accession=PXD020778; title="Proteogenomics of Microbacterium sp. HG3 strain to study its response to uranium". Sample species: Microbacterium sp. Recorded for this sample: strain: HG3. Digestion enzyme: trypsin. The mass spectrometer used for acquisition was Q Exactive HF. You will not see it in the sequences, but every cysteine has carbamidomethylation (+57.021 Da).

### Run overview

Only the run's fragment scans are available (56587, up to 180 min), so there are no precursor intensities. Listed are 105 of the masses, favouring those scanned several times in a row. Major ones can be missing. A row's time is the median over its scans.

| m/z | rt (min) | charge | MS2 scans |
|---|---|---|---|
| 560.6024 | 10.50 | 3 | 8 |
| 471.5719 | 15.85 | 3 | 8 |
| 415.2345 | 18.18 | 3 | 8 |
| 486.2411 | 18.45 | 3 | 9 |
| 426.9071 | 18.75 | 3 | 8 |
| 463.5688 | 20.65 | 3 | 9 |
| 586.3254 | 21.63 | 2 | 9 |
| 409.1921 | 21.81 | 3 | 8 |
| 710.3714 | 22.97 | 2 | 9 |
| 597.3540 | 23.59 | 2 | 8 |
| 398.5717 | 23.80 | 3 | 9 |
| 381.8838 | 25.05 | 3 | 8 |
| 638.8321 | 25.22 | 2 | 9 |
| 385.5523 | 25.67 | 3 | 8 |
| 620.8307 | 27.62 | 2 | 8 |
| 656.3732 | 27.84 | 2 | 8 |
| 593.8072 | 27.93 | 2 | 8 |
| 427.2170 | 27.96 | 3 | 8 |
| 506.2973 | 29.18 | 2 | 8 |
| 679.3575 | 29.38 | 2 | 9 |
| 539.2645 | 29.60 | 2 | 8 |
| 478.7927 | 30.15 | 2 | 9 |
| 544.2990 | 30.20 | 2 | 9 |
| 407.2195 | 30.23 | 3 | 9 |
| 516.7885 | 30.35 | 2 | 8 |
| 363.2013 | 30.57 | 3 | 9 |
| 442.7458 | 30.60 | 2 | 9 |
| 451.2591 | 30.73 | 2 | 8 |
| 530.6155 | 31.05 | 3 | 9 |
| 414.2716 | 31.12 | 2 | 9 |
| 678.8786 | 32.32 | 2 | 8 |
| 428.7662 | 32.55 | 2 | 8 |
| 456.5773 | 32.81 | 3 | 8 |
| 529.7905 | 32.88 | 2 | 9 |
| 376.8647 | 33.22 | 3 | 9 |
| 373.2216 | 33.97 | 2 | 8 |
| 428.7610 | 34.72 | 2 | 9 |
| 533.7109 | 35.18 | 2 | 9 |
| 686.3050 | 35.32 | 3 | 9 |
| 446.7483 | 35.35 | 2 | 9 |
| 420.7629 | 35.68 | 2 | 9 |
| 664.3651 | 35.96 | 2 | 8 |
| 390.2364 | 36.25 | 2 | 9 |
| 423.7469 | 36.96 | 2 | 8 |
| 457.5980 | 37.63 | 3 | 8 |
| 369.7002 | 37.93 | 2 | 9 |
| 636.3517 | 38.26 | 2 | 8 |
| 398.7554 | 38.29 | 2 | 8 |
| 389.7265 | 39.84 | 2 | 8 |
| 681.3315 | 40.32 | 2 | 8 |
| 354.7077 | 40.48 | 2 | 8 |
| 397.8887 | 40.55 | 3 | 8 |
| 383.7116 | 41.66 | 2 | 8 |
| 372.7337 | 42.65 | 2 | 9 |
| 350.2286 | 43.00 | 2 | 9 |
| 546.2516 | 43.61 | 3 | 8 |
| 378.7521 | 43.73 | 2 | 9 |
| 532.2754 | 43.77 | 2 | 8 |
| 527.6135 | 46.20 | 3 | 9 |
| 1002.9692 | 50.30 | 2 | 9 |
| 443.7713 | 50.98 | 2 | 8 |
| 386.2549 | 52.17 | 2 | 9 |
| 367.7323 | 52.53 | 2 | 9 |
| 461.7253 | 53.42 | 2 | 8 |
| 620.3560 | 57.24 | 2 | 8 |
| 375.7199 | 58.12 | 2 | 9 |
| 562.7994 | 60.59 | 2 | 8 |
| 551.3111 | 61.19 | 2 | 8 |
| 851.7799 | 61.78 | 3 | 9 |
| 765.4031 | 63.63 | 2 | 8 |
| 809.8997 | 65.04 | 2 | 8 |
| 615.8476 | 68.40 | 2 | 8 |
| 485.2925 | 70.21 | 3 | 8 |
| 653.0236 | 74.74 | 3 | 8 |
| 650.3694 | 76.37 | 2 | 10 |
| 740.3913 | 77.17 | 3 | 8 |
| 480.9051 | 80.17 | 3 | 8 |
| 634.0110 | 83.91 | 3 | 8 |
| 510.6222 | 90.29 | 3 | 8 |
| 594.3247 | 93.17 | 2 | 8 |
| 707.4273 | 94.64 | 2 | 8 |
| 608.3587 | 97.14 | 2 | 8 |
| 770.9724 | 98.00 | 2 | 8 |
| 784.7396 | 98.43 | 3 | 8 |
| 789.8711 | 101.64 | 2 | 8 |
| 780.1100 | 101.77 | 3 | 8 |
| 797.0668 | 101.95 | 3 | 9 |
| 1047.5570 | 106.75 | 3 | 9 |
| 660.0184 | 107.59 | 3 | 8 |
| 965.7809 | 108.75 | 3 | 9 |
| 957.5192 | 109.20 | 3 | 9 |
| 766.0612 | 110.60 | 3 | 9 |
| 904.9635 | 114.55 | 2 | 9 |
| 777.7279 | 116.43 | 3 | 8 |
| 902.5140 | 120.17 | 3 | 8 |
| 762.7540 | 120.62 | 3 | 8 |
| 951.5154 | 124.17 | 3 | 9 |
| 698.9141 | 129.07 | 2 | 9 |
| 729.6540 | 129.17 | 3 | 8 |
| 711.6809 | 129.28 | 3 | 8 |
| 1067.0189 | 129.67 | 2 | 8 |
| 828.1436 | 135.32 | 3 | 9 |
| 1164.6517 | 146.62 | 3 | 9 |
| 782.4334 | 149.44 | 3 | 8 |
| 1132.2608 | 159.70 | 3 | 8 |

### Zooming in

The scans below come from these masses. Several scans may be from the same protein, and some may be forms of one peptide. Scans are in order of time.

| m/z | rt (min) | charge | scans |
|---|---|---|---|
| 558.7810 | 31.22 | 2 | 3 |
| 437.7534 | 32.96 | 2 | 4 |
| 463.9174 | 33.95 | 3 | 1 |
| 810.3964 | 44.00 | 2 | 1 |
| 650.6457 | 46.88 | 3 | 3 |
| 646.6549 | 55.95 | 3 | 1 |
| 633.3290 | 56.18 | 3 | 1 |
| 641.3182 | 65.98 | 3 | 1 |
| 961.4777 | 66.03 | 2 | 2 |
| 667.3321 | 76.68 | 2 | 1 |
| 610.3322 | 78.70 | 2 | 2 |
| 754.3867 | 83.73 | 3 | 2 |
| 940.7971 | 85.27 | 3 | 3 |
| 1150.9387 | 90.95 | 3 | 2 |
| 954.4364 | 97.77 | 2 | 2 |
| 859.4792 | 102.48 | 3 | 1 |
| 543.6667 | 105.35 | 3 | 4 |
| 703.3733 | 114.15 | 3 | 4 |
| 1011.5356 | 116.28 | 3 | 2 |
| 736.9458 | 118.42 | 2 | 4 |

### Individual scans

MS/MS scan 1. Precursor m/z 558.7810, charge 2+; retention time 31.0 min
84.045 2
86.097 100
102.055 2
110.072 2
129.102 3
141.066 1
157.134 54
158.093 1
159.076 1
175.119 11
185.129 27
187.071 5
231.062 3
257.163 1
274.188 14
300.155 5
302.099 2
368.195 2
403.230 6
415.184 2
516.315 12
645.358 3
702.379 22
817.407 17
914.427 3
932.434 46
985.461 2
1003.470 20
Peak labels: 84.045 = immonium E-18; 86.097 = immonium L/I; 102.055 = immonium E; 157.134 = a2; 158.093 = y1-17; 159.076 = internal-AD-28; 175.119 = y1; 185.129 = b2; 187.071 = internal-AD; 231.062 = internal-DD; 257.163 = y2-17; 274.188 = y2; 300.155 = b3; 302.099 = internal-ADD; 403.230 = y3; 415.184 = b4; 516.315 = y4; 645.358 = y5; 702.379 = y6; 817.407 = y7; 914.427 = y8-18; 932.434 = y8; 985.461 = y9-18; 1003.470 = y9
Call: LADDGEIEVR
Match confidence: 0.99
Source protein: Acyl-CoA synthetase (PWF71_06360, A0AAJ5VDP3, Microbacterium maritypicum)

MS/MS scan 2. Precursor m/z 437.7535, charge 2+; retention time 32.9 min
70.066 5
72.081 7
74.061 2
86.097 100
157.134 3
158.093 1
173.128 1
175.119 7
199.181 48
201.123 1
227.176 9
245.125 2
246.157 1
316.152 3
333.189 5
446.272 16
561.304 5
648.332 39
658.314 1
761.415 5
Peak labels: 86.097 = immonium L/I; 158.093 = y1-17; 173.128 = internal-LS-28; 175.119 = y1; 199.181 = a2; 201.123 = internal-LS; 227.176 = b2; 245.125 = y2-17; 316.152 = y6-17^2+; 333.189 = y3; 446.272 = y4; 561.304 = y5; 648.332 = y6; 761.415 = y7
Call: LLSDIASR
Match confidence: 0.99
Source protein: DNA polymerase III subunit beta (dnaN, A0ACD4B5K2, Microbacterium maritypicum)

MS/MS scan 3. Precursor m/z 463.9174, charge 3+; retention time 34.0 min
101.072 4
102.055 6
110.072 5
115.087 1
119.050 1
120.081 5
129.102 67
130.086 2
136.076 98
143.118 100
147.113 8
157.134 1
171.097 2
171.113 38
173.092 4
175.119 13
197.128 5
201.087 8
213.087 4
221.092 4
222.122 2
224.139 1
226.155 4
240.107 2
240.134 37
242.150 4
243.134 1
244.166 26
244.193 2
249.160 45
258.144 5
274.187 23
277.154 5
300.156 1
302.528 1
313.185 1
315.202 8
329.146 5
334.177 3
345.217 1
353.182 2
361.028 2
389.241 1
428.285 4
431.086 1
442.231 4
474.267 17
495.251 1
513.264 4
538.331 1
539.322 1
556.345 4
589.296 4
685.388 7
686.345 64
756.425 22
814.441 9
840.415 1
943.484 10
Peak labels: 102.055 = immonium E; 136.076 = immonium Y; 143.118 = internal-GI-28; 171.113 = internal-GI; 173.092 = internal-AE-28; 175.119 = y1; 201.087 = internal-AE; 213.087 = internal-PD; 221.092 = internal-YG; 226.155 = internal-KP; 240.134 = internal-EK-18; 243.134 = internal-IE; 249.160 = a2; 258.144 = internal-EK; 274.187 = y2; 277.154 = b2; 300.156 = internal-GIE; 334.177 = b3; 474.267 = y4; 589.296 = y5; 686.345 = y6; 814.441 = y7; 943.484 = y8
Call: LYGIEKPDAEVR
Match confidence: 0.99

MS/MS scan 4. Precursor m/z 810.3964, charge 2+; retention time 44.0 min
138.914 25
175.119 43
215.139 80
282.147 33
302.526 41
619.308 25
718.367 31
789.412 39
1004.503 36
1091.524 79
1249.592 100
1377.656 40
Peak labels: 175.119 = y1; 215.139 = a2; 282.147 = b3-18; 619.308 = y5; 718.367 = y6; 789.412 = y7; 1004.503 = y9; 1091.524 = y10; 1249.592 = y12; 1377.656 = y14
Call: EIGASASSQAVESLDR
Match confidence: 0.99

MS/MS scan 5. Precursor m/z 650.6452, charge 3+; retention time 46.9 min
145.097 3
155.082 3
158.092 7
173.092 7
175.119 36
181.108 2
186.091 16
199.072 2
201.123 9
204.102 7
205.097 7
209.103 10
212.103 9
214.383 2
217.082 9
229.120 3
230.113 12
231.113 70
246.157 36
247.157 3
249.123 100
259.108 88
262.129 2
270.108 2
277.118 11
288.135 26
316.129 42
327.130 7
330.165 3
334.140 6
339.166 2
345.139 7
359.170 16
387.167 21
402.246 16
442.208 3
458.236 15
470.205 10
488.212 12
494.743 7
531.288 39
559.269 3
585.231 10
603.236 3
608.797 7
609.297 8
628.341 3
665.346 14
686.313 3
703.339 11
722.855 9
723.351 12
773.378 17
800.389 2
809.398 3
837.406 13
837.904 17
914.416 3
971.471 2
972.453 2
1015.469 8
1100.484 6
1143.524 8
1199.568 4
Peak labels: 145.097 = internal-AT-28; 155.082 = internal-AT-18; 158.092 = y1-17; 173.092 = internal-AT; 175.119 = y1; 199.072 = internal-TD-18; 201.123 = internal-DI-28; 205.097 = internal-FG; 212.103 = internal-GAT-18; 217.082 = internal-TD; 229.120 = internal-DI; 230.113 = internal-GAT; 246.157 = y2; 249.123 = a2; 259.108 = b2-18; 277.118 = b2; 316.129 = b3-18; 330.165 = internal-TDI; 334.140 = b3; 345.139 = internal-GATD; 387.167 = b4-18; 402.246 = y4; 488.212 = b5-18; 494.743 = y9^2+; 531.288 = y5; 559.269 = y10^2+; 603.236 = b6-18; 608.797 = y11^2+; 609.297 = y11^2+ M+1; 665.346 = y12^2+; 686.313 = y7-17; 703.339 = y7; 722.855 = y13^2+; 723.351 = y13^2+ M+1; 773.378 = y14^2+; 800.389 = y15-17^2+; 837.406 = y16^2+; 837.904 = y16^2+ M+1; 1199.568 = y11-17
Call: EFGATDIVEERGDEGVAR
Match confidence: 0.99

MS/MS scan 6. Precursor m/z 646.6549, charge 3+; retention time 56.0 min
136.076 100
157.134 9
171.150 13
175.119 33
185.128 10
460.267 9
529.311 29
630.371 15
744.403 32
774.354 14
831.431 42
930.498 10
Peak labels: 136.076 = immonium Y; 175.119 = y1; 529.311 = y5; 744.403 = y8; 774.354 = b8; 831.431 = y9; 930.498 = y10
Call: EAM(ox)GGNVVYAVSGSAPLGSR
Match confidence: 0.90
Source protein: Acyl-CoA synthetase (PWF71_06360, A0AAJ5VDP3, Microbacterium maritypicum)

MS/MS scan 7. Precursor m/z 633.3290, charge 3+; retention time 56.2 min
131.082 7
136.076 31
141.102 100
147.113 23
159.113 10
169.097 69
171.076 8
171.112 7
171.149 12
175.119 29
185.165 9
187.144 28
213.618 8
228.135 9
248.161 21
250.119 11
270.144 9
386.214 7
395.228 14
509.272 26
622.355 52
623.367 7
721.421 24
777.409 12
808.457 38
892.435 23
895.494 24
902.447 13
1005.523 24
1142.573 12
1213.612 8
Peak labels: 141.102 = b3-18^2+; 147.113 = y1; 171.112 = internal-IG; 228.135 = internal-LN; 248.161 = y2; 395.228 = y3; 509.272 = y4; 622.355 = y5; 721.421 = y6; 808.457 = y7; 895.494 = y8; 902.447 = b11
Call: KIGNFGGGGGGTSSVLNFTK
Match confidence: 0.90

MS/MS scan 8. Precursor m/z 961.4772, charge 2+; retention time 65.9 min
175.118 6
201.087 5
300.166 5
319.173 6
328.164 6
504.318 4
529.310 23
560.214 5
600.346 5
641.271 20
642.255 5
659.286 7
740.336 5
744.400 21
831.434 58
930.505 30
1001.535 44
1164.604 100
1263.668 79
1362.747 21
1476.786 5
Against scan 6, the neutral mass is about 16.00 Da lighter. Recurring here: scan 6's y1, y5, y8, y9 and y10.
Peak labels: 175.118 = y1; 201.087 = b2; 319.173 = y3; 328.164 = internal-GGNV; 529.310 = y5; 560.214 = b6; 600.346 = y6; 641.271 = b7-18; 642.255 = b7-17; 659.286 = b7; 740.336 = b8-18; 744.400 = y8; 831.434 = y9; 930.505 = y10; 1001.535 = y11; 1164.604 = y12; 1263.668 = y13; 1362.747 = y14; 1476.786 = y15
Call: EAMGGNVVYAVSGSAPLGSR
Match confidence: 0.99
Source protein: Acyl-CoA synthetase (PWF71_06360, A0AAJ5VDP3, Microbacterium maritypicum)

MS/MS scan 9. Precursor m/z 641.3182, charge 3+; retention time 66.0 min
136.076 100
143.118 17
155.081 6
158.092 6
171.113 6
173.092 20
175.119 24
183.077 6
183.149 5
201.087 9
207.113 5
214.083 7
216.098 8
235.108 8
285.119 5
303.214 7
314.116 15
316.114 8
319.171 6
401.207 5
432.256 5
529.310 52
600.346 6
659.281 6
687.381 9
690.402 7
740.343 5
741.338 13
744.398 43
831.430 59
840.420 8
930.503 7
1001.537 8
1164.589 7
The same neutral mass as scan 8, at another charge and at about the same time. The peaks in common include that scan's y3, y5, y6, y8, y9, y10, y11 and y12.
Peak labels: 136.076 = immonium Y; 143.118 = internal-AV-28; 158.092 = y1-17; 171.113 = internal-AV; 173.092 = a2; 175.119 = y1; 183.077 = b2-18; 201.087 = b2; 207.113 = internal-YA-28; 216.098 = internal-GSA; 235.108 = internal-YA; 314.116 = b3-18; 319.171 = y3; 432.256 = y4; 529.310 = y5; 600.346 = y6; 659.281 = b7; 687.381 = y7; 740.343 = b8-18; 744.398 = y8; 831.430 = y9; 930.503 = y10; 1001.537 = y11; 1164.589 = y12
Call: EAMGGNVVYAVSGSAPLGSR
Match confidence: 0.99
Source protein: Acyl-CoA synthetase (PWF71_06360, A0AAJ5VDP3, Microbacterium maritypicum)

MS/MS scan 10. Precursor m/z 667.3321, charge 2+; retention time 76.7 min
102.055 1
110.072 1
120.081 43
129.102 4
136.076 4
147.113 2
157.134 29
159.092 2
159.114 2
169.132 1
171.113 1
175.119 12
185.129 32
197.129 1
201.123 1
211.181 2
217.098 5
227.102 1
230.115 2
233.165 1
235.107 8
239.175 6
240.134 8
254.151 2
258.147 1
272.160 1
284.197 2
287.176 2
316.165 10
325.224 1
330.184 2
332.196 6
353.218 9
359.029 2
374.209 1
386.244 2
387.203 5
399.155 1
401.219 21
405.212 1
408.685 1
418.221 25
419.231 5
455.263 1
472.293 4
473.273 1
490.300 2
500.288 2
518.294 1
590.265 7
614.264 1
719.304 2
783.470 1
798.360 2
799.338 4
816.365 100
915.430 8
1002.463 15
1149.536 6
Peak labels: 102.055 = immonium E; 120.081 = immonium F; 157.134 = a2; 159.092 = immonium W; 169.132 = internal-VP-28; 175.119 = y1; 185.129 = b2; 197.129 = internal-VP; 217.098 = internal-FS-18; 227.102 = internal-PE; 235.107 = internal-FS; 332.196 = b3; 401.219 = b4-18; 408.685 = y7^2+; 418.221 = y3; 419.231 = b4; 490.300 = a5; 500.288 = b5-18; 518.294 = b5; 590.265 = y5; 719.304 = y6; 798.360 = y7-18; 799.338 = y7-17; 816.365 = y7; 915.430 = y8; 1002.463 = y9; 1149.536 = y10
Call: ALFSVPEGDGWR
Match confidence: 0.99
Source protein: Acyl-CoA synthetase (PWF71_06360, A0AAJ5VDP3, Microbacterium maritypicum)

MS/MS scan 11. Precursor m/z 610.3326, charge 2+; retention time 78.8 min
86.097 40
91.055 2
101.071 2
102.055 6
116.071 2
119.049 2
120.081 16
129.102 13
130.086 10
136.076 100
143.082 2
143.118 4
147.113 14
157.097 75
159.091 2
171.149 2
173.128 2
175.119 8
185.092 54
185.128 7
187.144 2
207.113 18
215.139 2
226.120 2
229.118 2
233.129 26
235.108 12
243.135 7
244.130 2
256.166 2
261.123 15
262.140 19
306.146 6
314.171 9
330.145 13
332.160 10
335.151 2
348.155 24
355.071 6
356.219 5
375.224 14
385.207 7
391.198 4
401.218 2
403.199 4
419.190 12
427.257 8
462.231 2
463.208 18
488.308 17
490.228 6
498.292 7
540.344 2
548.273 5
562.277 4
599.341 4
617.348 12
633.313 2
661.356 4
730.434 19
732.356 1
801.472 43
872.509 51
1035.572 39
Peak labels: 86.097 = immonium L/I; 102.055 = immonium E; 129.102 = y1-18; 130.086 = y1-17; 136.076 = immonium Y; 143.082 = internal-AA; 147.113 = y1; 157.097 = a2; 185.092 = b2; 185.128 = internal-AL; 207.113 = internal-YA-28; 215.139 = internal-LE-28; 229.118 = internal-LD; 233.129 = internal-PY-28; 235.108 = internal-YA; 243.135 = internal-LE; 244.130 = y2-18; 256.166 = internal-AAL; 261.123 = internal-PY; 262.140 = y2; 306.146 = internal-YAA; 314.171 = internal-ALE; 330.145 = b3-18; 332.160 = internal-PYA; 348.155 = b3; 356.219 = internal-LEL; 375.224 = y3; 385.207 = internal-AALE; 391.198 = a4; 403.199 = internal-PYAA; 419.190 = b4; 427.257 = internal-ALEL; 462.231 = a5; 488.308 = y4; 490.228 = b5; 599.341 = y5-18; 617.348 = y5; 730.434 = y6; 732.356 = b7; 801.472 = y7; 872.509 = y8; 1035.572 = y9
Call: SPYAALELLDK
Match confidence: 0.99

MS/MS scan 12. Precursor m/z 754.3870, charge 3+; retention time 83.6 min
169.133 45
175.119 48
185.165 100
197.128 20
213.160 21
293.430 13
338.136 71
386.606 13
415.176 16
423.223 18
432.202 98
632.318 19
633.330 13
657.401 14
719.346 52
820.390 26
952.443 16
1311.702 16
Peak labels: 175.119 = y1; 185.165 = a2; 213.160 = b2; 415.176 = y3-17; 432.202 = y3; 632.318 = y5; 719.346 = y6; 820.390 = y7
Call: LVGSIVGHLAAYEMTSSIPCR
Match confidence: 0.90
Source protein: Iron-containing redox enzyme family protein (PWF71_14400, A0AAJ5VA46, Microbacterium maritypicum)

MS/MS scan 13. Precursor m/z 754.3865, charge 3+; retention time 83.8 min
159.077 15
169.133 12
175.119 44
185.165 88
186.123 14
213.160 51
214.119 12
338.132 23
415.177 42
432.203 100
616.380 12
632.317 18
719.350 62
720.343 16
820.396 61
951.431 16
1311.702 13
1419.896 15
The same precursor as scan 12 and at about the same time. Recurring here: that scan's b2, y1, y3, y5, y6 and y7.
Peak labels: 175.119 = y1; 185.165 = a2; 213.160 = b2; 415.177 = y3-17; 432.203 = y3; 632.317 = y5; 719.350 = y6; 820.396 = y7; 951.431 = y8
Call: LVGSIVGHLAAYEMTSSIPCR
Match confidence: 0.90
Source protein: Iron-containing redox enzyme family protein (PWF71_14400, A0AAJ5VA46, Microbacterium maritypicum)

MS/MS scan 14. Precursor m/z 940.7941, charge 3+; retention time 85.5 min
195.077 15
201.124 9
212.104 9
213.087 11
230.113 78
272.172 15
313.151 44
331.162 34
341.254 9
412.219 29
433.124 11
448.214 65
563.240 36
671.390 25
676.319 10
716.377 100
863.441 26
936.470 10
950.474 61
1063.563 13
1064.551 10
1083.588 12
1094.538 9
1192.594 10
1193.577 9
Peak labels: 201.124 = internal-IS; 272.172 = y2; 341.254 = b3; 433.124 = internal-SDDD; 671.390 = b6; 716.377 = y6; 863.441 = y7; 950.474 = y8; 1063.563 = y9; 1083.588 = b10; 1192.594 = y10; 1193.577 = b22^2+
Call: KLVAQMPSEVSDDDIEISFPSPYPR
Match confidence: 0.90

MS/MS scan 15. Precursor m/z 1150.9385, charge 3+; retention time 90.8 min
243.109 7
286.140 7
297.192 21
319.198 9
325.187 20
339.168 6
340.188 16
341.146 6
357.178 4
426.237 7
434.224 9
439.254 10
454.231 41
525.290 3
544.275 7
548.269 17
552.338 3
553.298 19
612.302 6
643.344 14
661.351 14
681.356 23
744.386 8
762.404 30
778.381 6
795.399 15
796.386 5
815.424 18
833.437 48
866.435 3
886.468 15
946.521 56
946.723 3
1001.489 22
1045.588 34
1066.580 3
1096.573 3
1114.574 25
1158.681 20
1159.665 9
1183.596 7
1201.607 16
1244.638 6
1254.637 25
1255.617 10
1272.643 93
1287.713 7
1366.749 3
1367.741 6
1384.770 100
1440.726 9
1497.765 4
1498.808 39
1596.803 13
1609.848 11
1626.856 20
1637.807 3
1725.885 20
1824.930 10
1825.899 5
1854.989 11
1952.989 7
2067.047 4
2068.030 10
Peak labels: 243.109 = internal-QN; 286.140 = internal-GEV; 319.198 = y3; 325.187 = internal-PAGV; 339.168 = internal-EVQ-18; 340.188 = internal-PEL; 341.146 = internal-NPE; 357.178 = internal-EVQ; 434.224 = y4; 439.254 = internal-PELV; 454.231 = internal-NPEL; 544.275 = b6; 548.269 = y5; 552.338 = internal-PELVI; 553.298 = internal-PAGVEV; 643.344 = b7; 661.351 = y6; 744.386 = b8; 762.404 = y7; 815.424 = b9; 833.437 = y8; 886.468 = b10; 946.521 = y9; 1001.489 = b11; 1045.588 = y10; 1096.573 = b12-18; 1114.574 = b12; 1158.681 = y11; 1183.596 = b13-18; 1201.607 = b13; 1244.638 = b26-17^2+; 1254.637 = b14-18; 1255.617 = b14-17; 1272.643 = b14; 1287.713 = y12; 1366.749 = y13-18; 1367.741 = y13-17; 1384.770 = y13; 1440.726 = b16; 1497.765 = b17; 1498.808 = y14; 1596.803 = b18; 1609.848 = y15-17; 1626.856 = y15; 1725.885 = b19; 1824.930 = b20; 1854.989 = y17; 1952.989 = b21; 2067.047 = b22
Call: KTGAGEVTAADISAPAGVEVQNPELVIATLNDTAK
Match confidence: 0.99

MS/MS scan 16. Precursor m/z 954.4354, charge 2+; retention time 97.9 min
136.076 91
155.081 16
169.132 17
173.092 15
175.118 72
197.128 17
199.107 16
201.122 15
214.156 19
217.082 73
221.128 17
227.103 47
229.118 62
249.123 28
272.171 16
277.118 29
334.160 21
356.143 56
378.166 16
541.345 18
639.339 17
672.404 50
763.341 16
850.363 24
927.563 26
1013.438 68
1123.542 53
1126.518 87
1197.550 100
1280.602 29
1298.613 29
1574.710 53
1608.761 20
Peak labels: 136.076 = immonium Y; 155.081 = internal-AT-18; 173.092 = internal-AT; 217.082 = internal-ES; 221.128 = internal-TF-28; 229.118 = y2-18; 249.123 = internal-TF; 277.118 = internal-FE; 334.160 = y3; 378.166 = internal-TFE; 763.341 = b6; 850.363 = b7; 1013.438 = b8; 1126.518 = b9; 1197.550 = b10; 1280.602 = b11-18; 1298.613 = b11; 1574.710 = b13
Call: QRDEYASYLATFESEV
Match confidence: 0.90

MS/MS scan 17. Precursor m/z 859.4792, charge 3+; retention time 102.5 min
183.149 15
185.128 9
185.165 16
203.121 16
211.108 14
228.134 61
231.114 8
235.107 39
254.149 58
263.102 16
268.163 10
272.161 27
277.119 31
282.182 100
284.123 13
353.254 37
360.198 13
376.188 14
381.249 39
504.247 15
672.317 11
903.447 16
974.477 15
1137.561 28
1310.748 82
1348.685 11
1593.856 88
Peak labels: 211.108 = b2-17; 228.134 = b2; 268.163 = internal-VPA; 282.182 = internal-PAI; 284.123 = internal-PAD; 376.188 = internal-FEV; 381.249 = internal-VPAI; 504.247 = b4; 1310.748 = y12; 1593.856 = y15
Call: VQFEVPAIVPADPDANVADLLVKR
Match confidence: 0.60
Source protein: Acyl-CoA synthetase (PWF71_06360, A0AAJ5VDP3, Microbacterium maritypicum), if the peptide is right

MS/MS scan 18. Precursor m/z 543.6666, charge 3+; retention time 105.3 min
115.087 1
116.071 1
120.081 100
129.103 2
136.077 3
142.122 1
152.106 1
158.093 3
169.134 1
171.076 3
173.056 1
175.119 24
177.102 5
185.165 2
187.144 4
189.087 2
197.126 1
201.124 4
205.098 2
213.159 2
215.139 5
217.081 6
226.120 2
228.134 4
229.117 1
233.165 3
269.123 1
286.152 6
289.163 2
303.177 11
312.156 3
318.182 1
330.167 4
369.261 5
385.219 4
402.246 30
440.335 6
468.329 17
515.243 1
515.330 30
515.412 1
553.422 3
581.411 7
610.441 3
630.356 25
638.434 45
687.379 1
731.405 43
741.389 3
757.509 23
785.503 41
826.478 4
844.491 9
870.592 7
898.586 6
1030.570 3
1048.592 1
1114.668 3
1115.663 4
Peak labels: 120.081 = immonium F; 158.093 = y1-17; 175.119 = y1; 177.102 = internal-GF-28; 185.165 = internal-LV-28; 187.144 = internal-LT-28; 189.087 = internal-TD-28; 197.126 = internal-LT-18; 201.124 = internal-DI-28; 205.098 = internal-GF; 213.159 = internal-LV; 215.139 = internal-LT; 217.081 = internal-TD; 228.134 = internal-VQ; 229.117 = internal-DI; 286.152 = y2-17; 303.177 = y2; 312.156 = internal-LTD-18; 318.182 = internal-LGF; 330.167 = internal-LTD; 369.261 = b3; 385.219 = y3-17; 402.246 = y3; 440.335 = a4; 468.329 = b4; 515.330 = y4; 553.422 = a5; 581.411 = b5; 610.441 = a6; 630.356 = y5; 638.434 = b6; 731.405 = y6; 757.509 = a7; 785.503 = b7; 826.478 = y7-18; 844.491 = y7; 870.592 = a8; 898.586 = b8; 1030.570 = y9-18; 1114.668 = b10; 1115.663 = b10 M+1
Call: RLVVLGFLTDIVQR
Match confidence: 0.99
Source protein: Fe-S cluster assembly protein SufD (sufD, A0AAJ6AR92, Microbacterium maritypicum)

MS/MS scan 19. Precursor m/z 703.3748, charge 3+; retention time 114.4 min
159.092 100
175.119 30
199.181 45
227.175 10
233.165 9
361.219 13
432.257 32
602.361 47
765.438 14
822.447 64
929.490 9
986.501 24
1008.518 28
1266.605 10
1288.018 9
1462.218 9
Peak labels: 159.092 = immonium W; 175.119 = y1; 199.181 = a2; 227.175 = b2; 361.219 = y3; 432.257 = y4; 602.361 = y6; 822.447 = y8; 1008.518 = y9; 1266.605 = y11
Call: ILSAATTALEEWGYGLASVR
Match confidence: 0.90

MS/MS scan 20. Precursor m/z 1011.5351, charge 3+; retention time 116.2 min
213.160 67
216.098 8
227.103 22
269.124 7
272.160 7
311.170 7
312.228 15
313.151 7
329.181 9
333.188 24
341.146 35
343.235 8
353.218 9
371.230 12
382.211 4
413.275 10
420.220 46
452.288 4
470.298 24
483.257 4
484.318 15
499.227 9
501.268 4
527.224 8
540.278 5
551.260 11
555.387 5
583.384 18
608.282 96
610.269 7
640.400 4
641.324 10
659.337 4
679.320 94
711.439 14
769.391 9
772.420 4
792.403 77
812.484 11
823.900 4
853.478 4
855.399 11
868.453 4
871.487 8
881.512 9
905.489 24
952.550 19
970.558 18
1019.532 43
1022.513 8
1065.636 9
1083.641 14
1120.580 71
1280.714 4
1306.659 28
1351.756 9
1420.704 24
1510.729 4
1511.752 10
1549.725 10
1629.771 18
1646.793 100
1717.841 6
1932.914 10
Peak labels: -
Call: no reliable match

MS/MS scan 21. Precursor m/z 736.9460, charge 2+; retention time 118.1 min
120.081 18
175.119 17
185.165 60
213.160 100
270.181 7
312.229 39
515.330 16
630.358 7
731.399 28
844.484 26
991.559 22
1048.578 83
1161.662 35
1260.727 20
Against scan 18, the neutral mass is about 156.10 Da lighter. The peaks in common include that scan's y1, y4, y5, y6 and y7. Moved by the same mass: scan 18's b3 to 213.160 (b2 here), b4 to 312.229 (b3 here).
Peak labels: 120.081 = immonium F; 175.119 = y1; 185.165 = a2; 213.160 = b2; 270.181 = internal-VLG; 312.229 = b3; 515.330 = y4; 630.358 = y5; 731.399 = y6; 844.484 = y7; 991.559 = y8; 1048.578 = y9; 1161.662 = y10; 1260.727 = y11
Call: LVVLGFLTDIVQR
Match confidence: 0.99
Source protein: Fe-S cluster assembly protein SufD (sufD, A0AAJ6AR92, Microbacterium maritypicum)

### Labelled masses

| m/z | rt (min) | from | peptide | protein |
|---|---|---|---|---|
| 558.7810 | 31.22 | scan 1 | LADDGEIEVR | Acyl-CoA synthetase (A0AAJ5VDP3) |
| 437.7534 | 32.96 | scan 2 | LLSDIASR | dnaN |
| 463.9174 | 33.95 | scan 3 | LYGIEKPDAEVR | - |
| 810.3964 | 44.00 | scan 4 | EIGASASSQAVESLDR | - |
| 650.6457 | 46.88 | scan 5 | EFGATDIVEERGDEGVAR | - |
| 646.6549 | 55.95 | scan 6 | EAM(ox)GGNVVYAVSGSAPLGSR | Acyl-CoA synthetase (A0AAJ5VDP3) |
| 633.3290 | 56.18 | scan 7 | KIGNFGGGGGGTSSVLNFTK | - |
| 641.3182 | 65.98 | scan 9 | EAMGGNVVYAVSGSAPLGSR | Acyl-CoA synthetase (A0AAJ5VDP3) |
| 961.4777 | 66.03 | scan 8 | EAMGGNVVYAVSGSAPLGSR | Acyl-CoA synthetase (A0AAJ5VDP3) |
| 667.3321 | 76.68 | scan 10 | ALFSVPEGDGWR | Acyl-CoA synthetase (A0AAJ5VDP3) |
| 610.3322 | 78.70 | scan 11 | SPYAALELLDK | - |
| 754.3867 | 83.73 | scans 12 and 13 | LVGSIVGHLAAYEMTSSIPCR | Iron-containing redox enzyme family protein (A0AAJ5VA46) |
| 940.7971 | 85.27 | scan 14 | KLVAQMPSEVSDDDIEISFPSPYPR | - |
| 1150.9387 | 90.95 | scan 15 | KTGAGEVTAADISAPAGVEVQNPELVIATLNDTAK | - |
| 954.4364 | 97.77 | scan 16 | QRDEYASYLATFESEV | - |
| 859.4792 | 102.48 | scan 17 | VQFEVPAIVPADPDANVADLLVKR (uncertain) | Acyl-CoA synthetase (A0AAJ5VDP3), if the peptide is right |
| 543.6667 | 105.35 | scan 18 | RLVVLGFLTDIVQR | sufD |
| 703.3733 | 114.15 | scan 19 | ILSAATTALEEWGYGLASVR | - |
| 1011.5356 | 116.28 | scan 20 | no label | - |
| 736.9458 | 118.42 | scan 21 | LVVLGFLTDIVQR | sufD |

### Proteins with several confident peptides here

- Scans 1, 6, 8, 9 and 10: 3 peptides of Acyl-CoA synthetase (PWF71_06360, A0AAJ5VDP3, Microbacterium maritypicum). These scans cover residues 33-44, 339-358 and 407-416 of its 610 residues. Scan 17 may belong here too.
- Scans 18 and 21: 2 peptides of Fe-S cluster assembly protein SufD (sufD, A0AAJ6AR92, Microbacterium maritypicum). These scans cover residues 369-382 of its 405 residues.